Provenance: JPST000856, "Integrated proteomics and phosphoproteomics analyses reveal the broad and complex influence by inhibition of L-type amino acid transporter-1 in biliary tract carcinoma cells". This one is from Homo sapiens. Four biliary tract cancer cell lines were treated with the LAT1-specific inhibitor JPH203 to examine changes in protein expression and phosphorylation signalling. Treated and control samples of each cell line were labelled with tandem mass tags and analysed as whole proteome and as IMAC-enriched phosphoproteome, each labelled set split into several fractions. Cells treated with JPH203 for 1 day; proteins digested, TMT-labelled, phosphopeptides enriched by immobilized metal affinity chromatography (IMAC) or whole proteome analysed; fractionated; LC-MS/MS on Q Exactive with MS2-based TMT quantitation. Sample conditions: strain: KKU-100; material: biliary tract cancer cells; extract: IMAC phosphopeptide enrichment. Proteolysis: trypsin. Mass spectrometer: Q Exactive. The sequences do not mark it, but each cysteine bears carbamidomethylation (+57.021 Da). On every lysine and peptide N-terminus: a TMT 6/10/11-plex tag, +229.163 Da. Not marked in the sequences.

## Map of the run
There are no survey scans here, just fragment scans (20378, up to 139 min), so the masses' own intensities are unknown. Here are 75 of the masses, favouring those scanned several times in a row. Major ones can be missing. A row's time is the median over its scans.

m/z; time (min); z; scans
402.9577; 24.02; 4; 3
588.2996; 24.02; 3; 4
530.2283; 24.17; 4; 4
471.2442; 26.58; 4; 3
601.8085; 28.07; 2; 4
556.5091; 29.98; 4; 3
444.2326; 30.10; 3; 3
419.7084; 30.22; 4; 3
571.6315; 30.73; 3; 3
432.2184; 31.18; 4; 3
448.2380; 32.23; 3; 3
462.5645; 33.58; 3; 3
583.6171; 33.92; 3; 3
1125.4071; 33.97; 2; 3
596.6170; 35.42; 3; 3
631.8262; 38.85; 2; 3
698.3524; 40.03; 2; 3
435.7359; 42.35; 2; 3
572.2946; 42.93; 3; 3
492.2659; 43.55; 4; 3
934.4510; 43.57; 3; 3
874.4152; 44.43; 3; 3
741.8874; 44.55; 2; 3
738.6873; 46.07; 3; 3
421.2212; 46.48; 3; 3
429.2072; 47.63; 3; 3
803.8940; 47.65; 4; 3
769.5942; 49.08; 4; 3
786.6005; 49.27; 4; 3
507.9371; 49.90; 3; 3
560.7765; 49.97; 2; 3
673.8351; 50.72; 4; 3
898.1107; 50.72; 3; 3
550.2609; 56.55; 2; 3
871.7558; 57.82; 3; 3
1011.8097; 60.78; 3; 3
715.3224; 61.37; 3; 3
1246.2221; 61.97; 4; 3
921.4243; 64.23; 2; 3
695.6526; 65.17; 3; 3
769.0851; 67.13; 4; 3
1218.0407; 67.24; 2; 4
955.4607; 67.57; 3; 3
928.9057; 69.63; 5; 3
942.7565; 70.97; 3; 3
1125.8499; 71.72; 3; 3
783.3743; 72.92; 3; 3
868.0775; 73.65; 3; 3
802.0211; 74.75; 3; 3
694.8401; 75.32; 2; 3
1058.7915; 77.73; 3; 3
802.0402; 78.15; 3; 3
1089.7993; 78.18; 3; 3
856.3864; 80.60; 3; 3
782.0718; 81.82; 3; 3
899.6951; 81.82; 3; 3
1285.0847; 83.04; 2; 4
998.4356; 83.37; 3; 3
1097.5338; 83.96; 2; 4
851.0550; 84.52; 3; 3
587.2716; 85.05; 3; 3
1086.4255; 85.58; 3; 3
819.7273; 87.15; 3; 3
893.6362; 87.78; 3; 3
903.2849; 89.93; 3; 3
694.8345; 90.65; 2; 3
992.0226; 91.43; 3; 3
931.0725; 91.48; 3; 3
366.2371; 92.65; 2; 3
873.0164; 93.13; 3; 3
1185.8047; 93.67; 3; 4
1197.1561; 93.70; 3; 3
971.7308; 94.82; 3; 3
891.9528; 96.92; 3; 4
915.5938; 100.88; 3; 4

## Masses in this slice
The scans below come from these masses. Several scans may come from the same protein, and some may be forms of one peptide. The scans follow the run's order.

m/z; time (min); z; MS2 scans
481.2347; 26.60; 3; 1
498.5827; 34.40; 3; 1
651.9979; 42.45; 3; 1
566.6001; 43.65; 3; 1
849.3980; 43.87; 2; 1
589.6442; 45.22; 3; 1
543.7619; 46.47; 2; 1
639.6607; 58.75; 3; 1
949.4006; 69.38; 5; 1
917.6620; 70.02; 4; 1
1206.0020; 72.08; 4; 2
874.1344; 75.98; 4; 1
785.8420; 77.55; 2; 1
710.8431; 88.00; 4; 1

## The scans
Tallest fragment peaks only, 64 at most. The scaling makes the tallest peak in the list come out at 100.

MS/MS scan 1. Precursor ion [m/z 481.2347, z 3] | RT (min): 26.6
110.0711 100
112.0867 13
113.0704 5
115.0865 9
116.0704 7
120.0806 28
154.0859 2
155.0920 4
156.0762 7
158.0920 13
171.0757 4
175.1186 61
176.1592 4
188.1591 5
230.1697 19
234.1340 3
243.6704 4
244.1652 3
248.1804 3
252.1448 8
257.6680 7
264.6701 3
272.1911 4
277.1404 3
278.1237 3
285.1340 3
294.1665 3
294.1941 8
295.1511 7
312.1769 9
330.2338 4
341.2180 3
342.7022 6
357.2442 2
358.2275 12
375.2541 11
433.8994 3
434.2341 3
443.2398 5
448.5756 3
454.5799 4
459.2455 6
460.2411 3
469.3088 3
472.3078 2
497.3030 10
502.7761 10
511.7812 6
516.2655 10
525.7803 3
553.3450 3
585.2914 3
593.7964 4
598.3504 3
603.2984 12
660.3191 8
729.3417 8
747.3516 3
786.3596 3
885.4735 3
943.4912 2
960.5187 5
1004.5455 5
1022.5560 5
Explained peaks: y1 (175.1186); y2 (312.1769); y3 (459.2455); y4 (516.2655); y5 (603.2984); y6 (660.3191); b1 (358.2275); b2++ (257.6680); y1-NH3 (158.0920); y2-H2O (294.1665); y2-NH3 (295.1511); y5-H2O (585.2914); y7-H3PO4 (729.3417); b2-NH3 (497.3030); b3-NH3 (598.3504); b4-H3PO4++ (342.7022); b7-H3PO4 (885.4735); b7-H3PO4++ (443.2398); a1 (330.2338); precursor-H3PO4+++ (448.5756); internal FH (285.1340); imm(H) (110.0711); imm(R-NH3) (112.0867); imm(F) (120.0806); cleaved tag (230.1697)
Sequence: QRTS(ph)GSGFHR (prob. 0.80); alternatively QRT(ph)SGSGFHR (prob. 0.15)
The peaks do not settle the modification site.

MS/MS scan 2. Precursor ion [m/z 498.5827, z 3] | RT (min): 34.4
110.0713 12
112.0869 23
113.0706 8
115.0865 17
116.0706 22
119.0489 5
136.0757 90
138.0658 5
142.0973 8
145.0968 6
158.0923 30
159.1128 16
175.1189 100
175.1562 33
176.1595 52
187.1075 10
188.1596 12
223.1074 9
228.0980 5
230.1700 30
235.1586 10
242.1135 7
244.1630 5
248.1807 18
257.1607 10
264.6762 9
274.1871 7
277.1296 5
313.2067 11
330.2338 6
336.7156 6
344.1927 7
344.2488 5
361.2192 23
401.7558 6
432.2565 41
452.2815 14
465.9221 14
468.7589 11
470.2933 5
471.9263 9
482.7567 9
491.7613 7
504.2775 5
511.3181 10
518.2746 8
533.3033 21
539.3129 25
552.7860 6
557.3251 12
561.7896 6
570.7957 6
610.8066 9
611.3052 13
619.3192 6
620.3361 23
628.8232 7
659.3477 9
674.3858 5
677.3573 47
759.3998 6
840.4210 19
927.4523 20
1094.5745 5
Explained peaks: y1 (175.1189); y2 (274.1871); y3 (361.2192); y4 (432.2565); y5 (533.3033); y6 (620.3361); y7 (677.3573); y8 (840.4210); y9 (927.4523); y1-NH3 (158.0923); y2-NH3 (257.1607); y3-NH3 (344.1927); y7-H2O (659.3477); b2-H3PO4++ (235.1586); b7-H3PO4++ (482.7567); b8-H3PO4++ (518.2746); b9-H3PO4++ (561.7896); precursor-H3PO4+++ (465.9221); internal SV-CO (159.1128); internal SV (187.1075); imm(R-NH3) (112.0869); imm(Y) (136.0757); cleaved tag (230.1700)
Sequence: T(ph)RSYGSTASVR (prob. 0.75); alternatively TRS(ph)YGSTASVR (prob. 0.20)
The peaks do not settle the modification site.

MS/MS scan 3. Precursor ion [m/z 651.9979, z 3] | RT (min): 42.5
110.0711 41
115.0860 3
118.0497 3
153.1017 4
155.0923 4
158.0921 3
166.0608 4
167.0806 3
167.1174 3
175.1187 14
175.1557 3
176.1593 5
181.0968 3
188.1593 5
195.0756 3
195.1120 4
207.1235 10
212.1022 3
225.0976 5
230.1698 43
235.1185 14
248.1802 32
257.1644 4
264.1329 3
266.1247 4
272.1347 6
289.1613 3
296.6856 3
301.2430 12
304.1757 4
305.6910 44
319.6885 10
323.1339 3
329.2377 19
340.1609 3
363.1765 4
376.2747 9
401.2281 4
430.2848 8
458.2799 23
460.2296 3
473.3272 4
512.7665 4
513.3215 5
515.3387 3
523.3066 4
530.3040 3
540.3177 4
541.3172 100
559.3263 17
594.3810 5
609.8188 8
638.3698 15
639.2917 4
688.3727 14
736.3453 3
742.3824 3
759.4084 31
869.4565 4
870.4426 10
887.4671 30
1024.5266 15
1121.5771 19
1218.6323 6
Explained peaks: y1 (175.1187); y2 (289.1613); y4 (530.3040); y6 (688.3727); y7 (759.4084); y8 (887.4671); y9 (1024.5266); y9++ (512.7665); y10 (1121.5771); y11 (1218.6323); y11++ (609.8188); b1 (329.2377); b2 (458.2799); b3 (639.2917); b4 (736.3453); y1-NH3 (158.0921); y2-NH3 (272.1347); y7-NH3 (742.3824); y8-H2O (869.4565); y8-NH3 (870.4426); b3-H3PO4 (541.3172); b4-H3PO4 (638.3698); a1 (301.2430); a2 (430.2848); internal PP-CO (167.1174); internal PP (195.1120); internal PH-CO (207.1235); internal PH (235.1185); internal HQ (266.1247); internal PHQ (363.1765); internal PPHQ (460.2296); imm(H) (110.0711); cleaved tag (230.1698)
Sequence: VET(ph)PPPHQAGTQLNR (prob. 0.99)

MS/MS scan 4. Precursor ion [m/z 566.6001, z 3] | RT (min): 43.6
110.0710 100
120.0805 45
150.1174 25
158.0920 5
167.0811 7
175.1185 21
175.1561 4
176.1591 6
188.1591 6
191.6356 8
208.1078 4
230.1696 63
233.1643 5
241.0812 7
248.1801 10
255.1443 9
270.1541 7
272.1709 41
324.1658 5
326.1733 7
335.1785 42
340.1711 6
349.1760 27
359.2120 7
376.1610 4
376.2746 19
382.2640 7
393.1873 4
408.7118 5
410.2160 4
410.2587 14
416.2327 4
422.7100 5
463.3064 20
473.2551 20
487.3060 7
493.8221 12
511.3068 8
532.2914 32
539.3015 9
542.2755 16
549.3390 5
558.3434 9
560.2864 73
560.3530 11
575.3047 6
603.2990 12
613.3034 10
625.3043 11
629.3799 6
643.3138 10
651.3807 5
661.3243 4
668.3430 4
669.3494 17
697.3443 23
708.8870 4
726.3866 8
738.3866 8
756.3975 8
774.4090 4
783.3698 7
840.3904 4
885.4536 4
Explained peaks: y1 (175.1185); y2 (272.1709); b1 (359.2120); b2 (416.2327); b3 (473.2551); b4 (560.2864); b5 (697.3443); b5++ (349.1760); b6++ (422.7100); y1-NH3 (158.0920); y2-NH3 (255.1443); y6-H3PO4 (643.3138); y7-H3PO4 (756.3975); b4-H2O (542.2755); b5-H2O++ (340.1711); a4 (532.2914); a5 (669.3494); imm(H) (110.0710); imm(F) (120.0805); cleaved tag (230.1696)
Sequence: EGGSHFINTSS(ph)PR (prob. 0.80); alternatively EGGSHFINT(ph)SSPR (prob. 0.10); alternatively EGGSHFINTS(ph)SPR (prob. 0.10)
The peaks do not settle the modification site.

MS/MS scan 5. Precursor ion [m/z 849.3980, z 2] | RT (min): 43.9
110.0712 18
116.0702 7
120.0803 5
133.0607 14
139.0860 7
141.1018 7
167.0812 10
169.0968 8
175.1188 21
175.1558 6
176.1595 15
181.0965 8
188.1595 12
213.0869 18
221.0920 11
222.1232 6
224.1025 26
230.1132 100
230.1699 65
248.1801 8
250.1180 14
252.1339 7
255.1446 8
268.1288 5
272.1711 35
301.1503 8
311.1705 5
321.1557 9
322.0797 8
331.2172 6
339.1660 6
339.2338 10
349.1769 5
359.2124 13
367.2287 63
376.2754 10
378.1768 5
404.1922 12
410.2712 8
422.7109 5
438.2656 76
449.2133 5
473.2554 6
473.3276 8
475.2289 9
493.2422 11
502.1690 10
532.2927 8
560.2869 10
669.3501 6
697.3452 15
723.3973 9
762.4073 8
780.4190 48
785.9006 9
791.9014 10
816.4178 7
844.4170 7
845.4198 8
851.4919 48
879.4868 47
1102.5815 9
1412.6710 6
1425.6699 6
Explained peaks: y1 (175.1188); y2 (272.1711); b1 (359.2124); b3 (473.2554); b4 (560.2869); b5 (697.3452); b6 (844.4170); b6++ (422.7109); y2-NH3 (255.1446); a1 (331.2172); a4 (532.2927); a5 (669.3501); a6 (816.4178); imm(H) (110.0712); imm(F) (120.0803); cleaved tag (230.1699)
Sequence: EGGSHFINTSS(ph)PR (prob. 0.85); alternatively EGGSHFINTS(ph)SPR (prob. 0.05); alternatively EGGSHFINT(ph)SSPR (prob. 0.05)
The peaks do not settle the modification site.

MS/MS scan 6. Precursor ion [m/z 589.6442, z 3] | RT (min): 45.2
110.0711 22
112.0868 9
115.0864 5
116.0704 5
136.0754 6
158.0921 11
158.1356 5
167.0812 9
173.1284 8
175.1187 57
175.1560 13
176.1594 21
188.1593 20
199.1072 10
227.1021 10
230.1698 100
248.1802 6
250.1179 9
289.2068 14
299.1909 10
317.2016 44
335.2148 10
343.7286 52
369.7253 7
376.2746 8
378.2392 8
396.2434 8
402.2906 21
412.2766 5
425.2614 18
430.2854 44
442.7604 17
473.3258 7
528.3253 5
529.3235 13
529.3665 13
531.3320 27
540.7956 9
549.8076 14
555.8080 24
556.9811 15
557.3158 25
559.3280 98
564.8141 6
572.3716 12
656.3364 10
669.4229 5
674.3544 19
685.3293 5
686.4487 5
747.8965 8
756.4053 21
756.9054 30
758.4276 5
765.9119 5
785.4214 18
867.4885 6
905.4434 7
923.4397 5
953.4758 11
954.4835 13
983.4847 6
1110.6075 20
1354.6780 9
Explained peaks: y1 (175.1187); y4 (686.4487); y4++ (343.7286); b1 (317.2016); b2 (430.2854); b3 (559.3280); b5 (785.4214); y1-NH3 (158.0921); y3-NH3 (572.3716); y4-NH3 (669.4229); y4-NH3++ (335.2148); y5-H3PO4++ (378.2392); y6-H3PO4++ (442.7604); y8-H3PO4 (1110.6075); y8-H3PO4++ (555.8080); b2-H2O (412.2766); b7-H3PO4 (983.4847); a1 (289.2068); a2 (402.2906); a3 (531.3320); precursor-H3PO4+++ (556.9811); internal EP-CO (199.1072); internal EP (227.1021); imm(R-NH3) (112.0868); cleaved tag (230.1698); precursor-H3PO4+++ isotope (557.3158)
Sequence: SLEPEES(ph)PGKR (prob. 0.99)

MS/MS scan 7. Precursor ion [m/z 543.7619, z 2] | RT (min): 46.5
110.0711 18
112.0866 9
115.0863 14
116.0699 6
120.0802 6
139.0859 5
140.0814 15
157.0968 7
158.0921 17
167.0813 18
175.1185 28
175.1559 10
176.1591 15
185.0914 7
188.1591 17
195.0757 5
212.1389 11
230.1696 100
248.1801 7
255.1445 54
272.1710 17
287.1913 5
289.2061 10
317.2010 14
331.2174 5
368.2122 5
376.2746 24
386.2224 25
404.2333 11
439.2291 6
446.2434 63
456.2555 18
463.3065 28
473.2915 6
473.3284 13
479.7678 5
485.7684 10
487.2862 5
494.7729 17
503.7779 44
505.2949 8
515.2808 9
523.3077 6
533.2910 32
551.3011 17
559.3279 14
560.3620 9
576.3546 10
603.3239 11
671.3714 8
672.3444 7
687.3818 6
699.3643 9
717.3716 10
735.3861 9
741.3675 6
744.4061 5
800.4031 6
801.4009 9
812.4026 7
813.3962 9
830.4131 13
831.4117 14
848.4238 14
Explained peaks: y1 (175.1185); y2 (272.1710); y4 (456.2555); y5 (603.3239); b1 (317.2010); y1-NH3 (158.0921); y2-NH3 (255.1445); y4-NH3 (439.2291); y6-H3PO4 (672.3444); b2-H3PO4 (386.2224); b3-H3PO4 (533.2910); b5-H3PO4 (717.3716); a1 (289.2061); precursor-H3PO4++ (494.7729); imm(R-NH3) (112.0866); imm(F) (120.0802); cleaved tag (230.1696)
Sequence: SS(ph)FPSPR (prob. 0.90); alternatively SSFPS(ph)PR (prob. 0.10)
The peaks do not settle the modification site.

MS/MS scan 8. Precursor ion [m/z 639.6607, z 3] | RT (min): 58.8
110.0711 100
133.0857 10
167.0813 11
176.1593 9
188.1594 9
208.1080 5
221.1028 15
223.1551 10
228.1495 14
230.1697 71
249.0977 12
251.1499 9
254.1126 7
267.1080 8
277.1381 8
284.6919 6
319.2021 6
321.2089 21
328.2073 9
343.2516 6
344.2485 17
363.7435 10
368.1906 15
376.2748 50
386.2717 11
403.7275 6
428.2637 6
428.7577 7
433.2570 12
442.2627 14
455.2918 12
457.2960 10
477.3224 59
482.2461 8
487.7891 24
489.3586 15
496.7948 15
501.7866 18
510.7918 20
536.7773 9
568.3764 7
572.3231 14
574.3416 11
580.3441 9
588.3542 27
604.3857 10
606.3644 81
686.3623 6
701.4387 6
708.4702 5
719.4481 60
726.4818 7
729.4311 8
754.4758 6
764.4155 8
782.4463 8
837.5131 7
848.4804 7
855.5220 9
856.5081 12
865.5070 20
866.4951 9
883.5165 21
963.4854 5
Explained peaks: y1 (376.2748); y2 (477.3224); y3 (606.3644); y4 (719.4481); y5 (856.5081); y5++ (428.7577); b1 (386.2717); b2++ (277.1381); y3-H2O (588.3542); y4-H2O (701.4387); b2-H3PO4 (455.2918); b2-H3PO4++ (228.1495); b3-H3PO4 (568.3764); b3-H3PO4++ (284.6919); b4-H3PO4++ (368.1906); b6-H3PO4 (963.4854); b6-H3PO4++ (482.2461); internal HL-CO (223.1551); internal EH-H2O (249.0977); internal HL (251.1499); internal EH (267.1080); imm(H) (110.0711); cleaved tag (230.1697)
Sequence: RS(ph)LS(ph)VEHLETK (prob. 0.99)

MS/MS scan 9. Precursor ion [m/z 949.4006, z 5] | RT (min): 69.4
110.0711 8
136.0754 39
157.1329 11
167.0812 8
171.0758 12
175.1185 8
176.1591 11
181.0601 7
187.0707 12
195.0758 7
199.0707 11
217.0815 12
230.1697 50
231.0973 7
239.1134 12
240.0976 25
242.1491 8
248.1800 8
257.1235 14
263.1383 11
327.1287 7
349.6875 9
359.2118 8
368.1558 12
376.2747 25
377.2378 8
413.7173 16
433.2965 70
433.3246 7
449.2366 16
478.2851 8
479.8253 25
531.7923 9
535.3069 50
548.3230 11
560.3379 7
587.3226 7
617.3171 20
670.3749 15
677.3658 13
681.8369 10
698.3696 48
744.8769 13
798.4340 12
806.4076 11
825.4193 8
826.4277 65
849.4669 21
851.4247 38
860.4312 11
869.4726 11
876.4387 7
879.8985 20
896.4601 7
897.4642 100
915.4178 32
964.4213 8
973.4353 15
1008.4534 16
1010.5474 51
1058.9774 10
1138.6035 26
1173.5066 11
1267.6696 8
Explained peaks: y1 (376.2747); y2 (433.2965); y3 (548.3230); y4 (677.3658); y5 (806.4076); y9++ (617.3171); y10++ (681.8369); b1 (377.2378); b2 (478.2851); b3 (535.3069); b4 (698.3696); b5 (826.4277); b6 (897.4642); b7 (1010.5474); b8 (1138.6035); a4 (670.3749); a5 (798.4340); a6 (869.4726); internal EG (187.0707); internal SE-H2O (199.0707); internal SE (217.0815); internal ET (231.0973); internal IQ (242.1491); internal QQ (257.1235); imm(Y) (136.0754); cleaved tag (230.1697)
Sequence: FTGYQAIQQQSSSETEGEGGNTADAS(ph)S(ph)EEEGDRVEEDGK selected as M+2 (prob. 0.10); alternatively FTGYQAIQQQS(ph)SSETEGEGGNTADASS(ph)EEEGDRVEEDGK selected as M+2 (prob. 0.05); alternatively FTGYQAIQQQS(ph)SSETEGEGGNTADAS(ph)SEEEGDRVEEDGK selected as M+2 (prob. 0.05); alternatively FTGYQAIQQQSS(ph)SETEGEGGNTADASS(ph)EEEGDRVEEDGK selected as M+2 (prob. 0.05)
The peaks do not settle the modification site.

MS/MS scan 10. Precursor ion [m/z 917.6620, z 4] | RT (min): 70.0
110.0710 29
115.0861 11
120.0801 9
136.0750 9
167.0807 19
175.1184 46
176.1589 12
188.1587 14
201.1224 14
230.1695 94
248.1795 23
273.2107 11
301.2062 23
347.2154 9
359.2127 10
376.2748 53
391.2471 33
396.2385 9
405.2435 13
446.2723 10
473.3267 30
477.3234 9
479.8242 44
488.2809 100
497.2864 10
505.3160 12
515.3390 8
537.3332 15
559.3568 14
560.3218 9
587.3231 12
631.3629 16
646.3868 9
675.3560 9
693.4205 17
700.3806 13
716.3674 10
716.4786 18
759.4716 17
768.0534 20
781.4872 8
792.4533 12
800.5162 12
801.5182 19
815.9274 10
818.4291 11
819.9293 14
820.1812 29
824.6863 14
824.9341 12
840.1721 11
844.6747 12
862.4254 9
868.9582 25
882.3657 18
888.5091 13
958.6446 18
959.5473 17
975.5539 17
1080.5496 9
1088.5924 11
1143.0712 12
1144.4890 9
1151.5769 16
Explained peaks: y1 (175.1184); y4 (446.2723); y5 (559.3568); y6 (646.3868); y7 (759.4716); y8 (888.5091); y9 (959.5473); y10 (1088.5924); b1 (301.2062); b6++ (405.2435); b3-NH3 (537.3332); b6-NH3 (792.4533); b6-H2O++ (396.2385); b8-H3PO4 (975.5539); b8-H3PO4++ (488.2809); a1 (273.2107); cleaved tag (230.1695)
Sequence: APRPSAPS(ph)PPPRS(ph)RSGS(ph)ES(ph)EEAELSLSLAR (prob. 0.20); alternatively APRPSAPS(ph)PPPRS(ph)RS(ph)GSES(ph)EEAELSLSLAR (prob. 0.20); alternatively APRPSAPS(ph)PPPRSRS(ph)GS(ph)ES(ph)EEAELSLSLAR (prob. 0.20); alternatively APRPSAPS(ph)PPPRS(ph)RS(ph)GS(ph)ESEEAELSLSLAR (prob. 0.20)
The peaks do not settle the modification site.

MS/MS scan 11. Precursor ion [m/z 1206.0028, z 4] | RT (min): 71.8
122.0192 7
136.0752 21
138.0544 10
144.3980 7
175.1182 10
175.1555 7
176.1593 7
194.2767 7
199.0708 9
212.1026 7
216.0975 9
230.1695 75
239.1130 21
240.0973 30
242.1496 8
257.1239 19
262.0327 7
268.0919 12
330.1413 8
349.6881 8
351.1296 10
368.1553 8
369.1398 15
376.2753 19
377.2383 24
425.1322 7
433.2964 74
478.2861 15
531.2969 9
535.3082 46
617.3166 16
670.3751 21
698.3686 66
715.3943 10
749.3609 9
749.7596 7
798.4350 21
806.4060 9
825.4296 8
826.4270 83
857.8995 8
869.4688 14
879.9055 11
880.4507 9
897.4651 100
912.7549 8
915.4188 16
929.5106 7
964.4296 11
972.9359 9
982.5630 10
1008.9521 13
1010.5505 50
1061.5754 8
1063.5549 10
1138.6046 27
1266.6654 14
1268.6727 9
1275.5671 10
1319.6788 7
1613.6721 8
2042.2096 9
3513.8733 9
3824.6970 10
Explained peaks: none made
Sequence: no peptide assigned

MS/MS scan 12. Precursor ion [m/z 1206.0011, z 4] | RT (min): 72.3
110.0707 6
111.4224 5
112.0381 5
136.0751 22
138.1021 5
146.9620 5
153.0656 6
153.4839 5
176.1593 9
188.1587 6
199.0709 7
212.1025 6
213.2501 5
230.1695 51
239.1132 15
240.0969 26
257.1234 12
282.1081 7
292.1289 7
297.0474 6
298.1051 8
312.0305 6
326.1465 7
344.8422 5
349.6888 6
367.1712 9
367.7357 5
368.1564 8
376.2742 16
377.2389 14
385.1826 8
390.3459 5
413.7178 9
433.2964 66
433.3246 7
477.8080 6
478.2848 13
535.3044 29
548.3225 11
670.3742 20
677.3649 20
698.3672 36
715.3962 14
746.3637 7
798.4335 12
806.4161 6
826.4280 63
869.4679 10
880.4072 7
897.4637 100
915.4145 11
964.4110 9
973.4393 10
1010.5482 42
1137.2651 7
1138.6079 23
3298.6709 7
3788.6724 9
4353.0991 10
Explained peaks: y1 (376.2742); y2 (433.2964); y3 (548.3225); y4 (677.3649); y11++ (746.3637); b1 (377.2389); b2 (478.2848); b3 (535.3044); b4 (698.3672); b5 (826.4280); b6 (897.4637); b7 (1010.5482); b8 (1138.6079); y15-H3PO4++ (964.4110); a4 (670.3742); a5 (798.4335); a6 (869.4679); internal QQ (257.1234); internal YQ (292.1289); internal S(ph)E (297.0474); internal QQQ (385.1826); imm(Y) (136.0751); cleaved tag (230.1695)
Sequence: FTGYQAIQQQS(ph)SSETEGEGGNTADAS(ph)S(ph)EEEGDRVEEDGK (prob. 0.15); alternatively FTGYQAIQQQSS(ph)SETEGEGGNTADAS(ph)S(ph)EEEGDRVEEDGK (prob. 0.15); alternatively FTGYQAIQQQSSS(ph)ETEGEGGNTADAS(ph)S(ph)EEEGDRVEEDGK (prob. 0.10); alternatively FTGYQAIQQQSSSET(ph)EGEGGNTADAS(ph)S(ph)EEEGDRVEEDGK (prob. 0.05)
The peaks do not settle the modification site.

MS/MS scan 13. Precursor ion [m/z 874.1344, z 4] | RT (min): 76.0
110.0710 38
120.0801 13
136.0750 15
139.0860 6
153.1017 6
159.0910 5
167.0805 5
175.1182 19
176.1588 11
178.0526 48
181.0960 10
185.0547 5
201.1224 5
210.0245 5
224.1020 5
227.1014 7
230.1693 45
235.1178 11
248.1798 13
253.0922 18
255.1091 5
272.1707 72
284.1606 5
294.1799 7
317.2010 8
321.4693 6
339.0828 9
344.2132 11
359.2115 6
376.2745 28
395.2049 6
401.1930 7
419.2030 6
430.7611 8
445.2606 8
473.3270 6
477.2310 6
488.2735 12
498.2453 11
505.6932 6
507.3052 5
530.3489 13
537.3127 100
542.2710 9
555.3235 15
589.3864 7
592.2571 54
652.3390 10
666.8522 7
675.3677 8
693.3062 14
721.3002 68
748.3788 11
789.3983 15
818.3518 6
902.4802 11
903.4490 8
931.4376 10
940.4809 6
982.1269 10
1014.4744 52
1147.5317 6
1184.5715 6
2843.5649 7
Explained peaks: y1 (175.1182); y2 (272.1707); b1 (317.2010); b2 (477.2310); b3 (592.2571); b4 (721.3002); b5 (818.3518); b6 (931.4376); y5-H3PO4 (537.3127); y6-H3PO4 (652.3390); y7-H3PO4 (789.3983); y7-H3PO4++ (395.2049); y8-H3PO4 (902.4802); b7-H3PO4 (1014.4744); a4 (693.3062); internal EP (227.1014); internal PH (235.1178); internal HD (253.0922); imm(H) (110.0710); cleaved tag (230.1693)
Sequence: SCDEPLT(ph)PPPHS(ph)PTSM(ox)LQLIHDPVS(ph)PR (prob. 0.65); alternatively SCDEPLT(ph)PPPHSPTS(ph)M(ox)LQLIHDPVS(ph)PR (prob. 0.10); alternatively SCDEPLT(ph)PPPHSPT(ph)SM(ox)LQLIHDPVS(ph)PR (prob. 0.05); alternatively SCDEPLTPPPHS(ph)PTS(ph)M(ox)LQLIHDPVS(ph)PR (prob. 0.05)
The peaks do not settle the modification site.

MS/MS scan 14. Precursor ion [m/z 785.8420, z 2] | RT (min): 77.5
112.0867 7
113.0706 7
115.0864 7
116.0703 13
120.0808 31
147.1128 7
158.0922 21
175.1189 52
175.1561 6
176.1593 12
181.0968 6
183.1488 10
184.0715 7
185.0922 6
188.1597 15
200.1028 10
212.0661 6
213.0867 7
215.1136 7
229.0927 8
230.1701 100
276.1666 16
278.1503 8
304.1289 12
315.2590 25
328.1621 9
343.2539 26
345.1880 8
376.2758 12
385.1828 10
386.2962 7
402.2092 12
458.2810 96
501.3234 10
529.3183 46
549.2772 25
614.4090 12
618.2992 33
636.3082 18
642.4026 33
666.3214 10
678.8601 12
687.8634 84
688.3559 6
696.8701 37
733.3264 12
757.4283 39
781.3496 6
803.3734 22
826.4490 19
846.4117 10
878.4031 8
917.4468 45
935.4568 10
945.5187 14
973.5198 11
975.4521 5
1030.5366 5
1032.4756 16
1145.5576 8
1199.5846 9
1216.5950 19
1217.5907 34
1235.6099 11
Explained peaks: y1 (175.1189); y2 (276.1666); b1 (343.2539); b2 (458.2810); b3 (529.3183); b4 (642.4026); b5 (757.4283); y1-NH3 (158.0922); y3-H3PO4 (345.1880); y4-H3PO4 (402.2092); y5-H3PO4 (549.2772); b6-H3PO4 (826.4490); b7-H3PO4 (973.5198); b8-H3PO4 (1030.5366); a1 (315.2590); a3 (501.3234); a4 (614.4090); imm(R-NH3) (112.0867); imm(F) (120.0808); cleaved tag (230.1701)
Sequence: LDALDS(ph)FGS(ph)TR (prob. 0.90); alternatively LDALDS(ph)FGST(ph)R (prob. 0.05)
The peaks do not settle the modification site.

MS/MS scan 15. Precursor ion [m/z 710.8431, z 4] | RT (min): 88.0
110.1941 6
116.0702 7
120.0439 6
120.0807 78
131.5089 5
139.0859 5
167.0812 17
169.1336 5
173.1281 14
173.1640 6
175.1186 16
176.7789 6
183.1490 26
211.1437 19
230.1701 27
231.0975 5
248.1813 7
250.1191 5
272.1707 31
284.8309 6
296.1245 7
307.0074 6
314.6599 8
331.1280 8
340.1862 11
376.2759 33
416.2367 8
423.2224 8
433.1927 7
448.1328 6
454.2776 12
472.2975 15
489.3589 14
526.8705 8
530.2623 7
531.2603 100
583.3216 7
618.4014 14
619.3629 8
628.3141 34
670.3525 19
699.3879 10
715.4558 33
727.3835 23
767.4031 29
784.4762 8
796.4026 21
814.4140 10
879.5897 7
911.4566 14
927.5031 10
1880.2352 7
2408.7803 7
Explained peaks: y1 (175.1186); y2 (272.1707); y7++ (433.1927); b2 (416.2367); b3 (531.2603); b4 (628.3141); b5 (727.3835); b6 (814.4140); b7 (927.5031); y4-H3PO4 (454.2776); y5-H3PO4 (583.3216); y6-H3PO4 (670.3525); y7-H3PO4 (767.4031); y9-H3PO4 (911.4566); b6-H2O (796.4026); a5 (699.3879); internal PL-CO (183.1490); internal PL (211.1437); internal ET (231.0975); internal PLE (340.1862); imm(F) (120.0807); cleaved tag (230.1701)
Sequence: EGDPVSLSTPLETEFGSPSELS(ph)PR (prob. 0.98)

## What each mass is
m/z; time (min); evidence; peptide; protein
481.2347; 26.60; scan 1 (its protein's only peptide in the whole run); QRTS(ph)GSGFHR (site uncertain); WTAP (rests on one peptide)
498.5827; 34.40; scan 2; T(ph)RSYGSTASVR (site uncertain); LYSMD2
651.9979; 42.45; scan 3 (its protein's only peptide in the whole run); VET(ph)PPPHQAGTQLNR; TNRC6C (rests on one peptide)
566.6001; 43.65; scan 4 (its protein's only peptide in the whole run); EGGSHFINTSS(ph)PR (site uncertain); TBL1X (rests on one peptide)
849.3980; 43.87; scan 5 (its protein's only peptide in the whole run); EGGSHFINTSS(ph)PR (site uncertain); TBL1X (rests on one peptide)
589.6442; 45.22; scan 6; SLEPEES(ph)PGKR; PHF20
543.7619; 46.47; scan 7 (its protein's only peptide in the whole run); SS(ph)FPSPR (site uncertain); RNF217 (rests on one peptide)
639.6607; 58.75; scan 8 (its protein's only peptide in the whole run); RS(ph)LS(ph)VEHLETK; PTPN3 (rests on one peptide)
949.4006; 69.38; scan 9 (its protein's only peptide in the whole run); FTGYQAIQQQSSSETEGEGGNTADAS(ph)S(ph)EEEGDRVEEDGK selected as M+2 (only a guess); HDGFL3, if the peptide is right (rests on one peptide)
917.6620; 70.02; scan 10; APRPSAPS(ph)PPPRS(ph)RSGS(ph)ES(ph)EEAELSLSLAR (site uncertain); LYSMD2
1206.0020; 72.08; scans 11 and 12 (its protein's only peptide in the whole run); FTGYQAIQQQS(ph)SSETEGEGGNTADAS(ph)S(ph)EEEGDRVEEDGK (only a guess); HDGFL3, if the peptide is right (rests on one peptide)
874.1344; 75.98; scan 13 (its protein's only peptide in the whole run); SCDEPLT(ph)PPPHS(ph)PTSM(ox)LQLIHDPVS(ph)PR (site uncertain); KDM2A (rests on one peptide)
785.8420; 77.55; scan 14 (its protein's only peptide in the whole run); LDALDS(ph)FGS(ph)TR (site uncertain); ZC3H7B (rests on one peptide)
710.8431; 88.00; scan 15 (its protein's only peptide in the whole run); EGDPVSLSTPLETEFGSPSELS(ph)PR; WRAP53 (rests on one peptide)

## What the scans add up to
- Scans 2 and 10: 2 peptides of LysM and putative peptidoglycan-binding domain-containing protein 2 (LYSMD2, Q8IV50). These scans cover residues 17-46 and 49-59 of its 215 residues.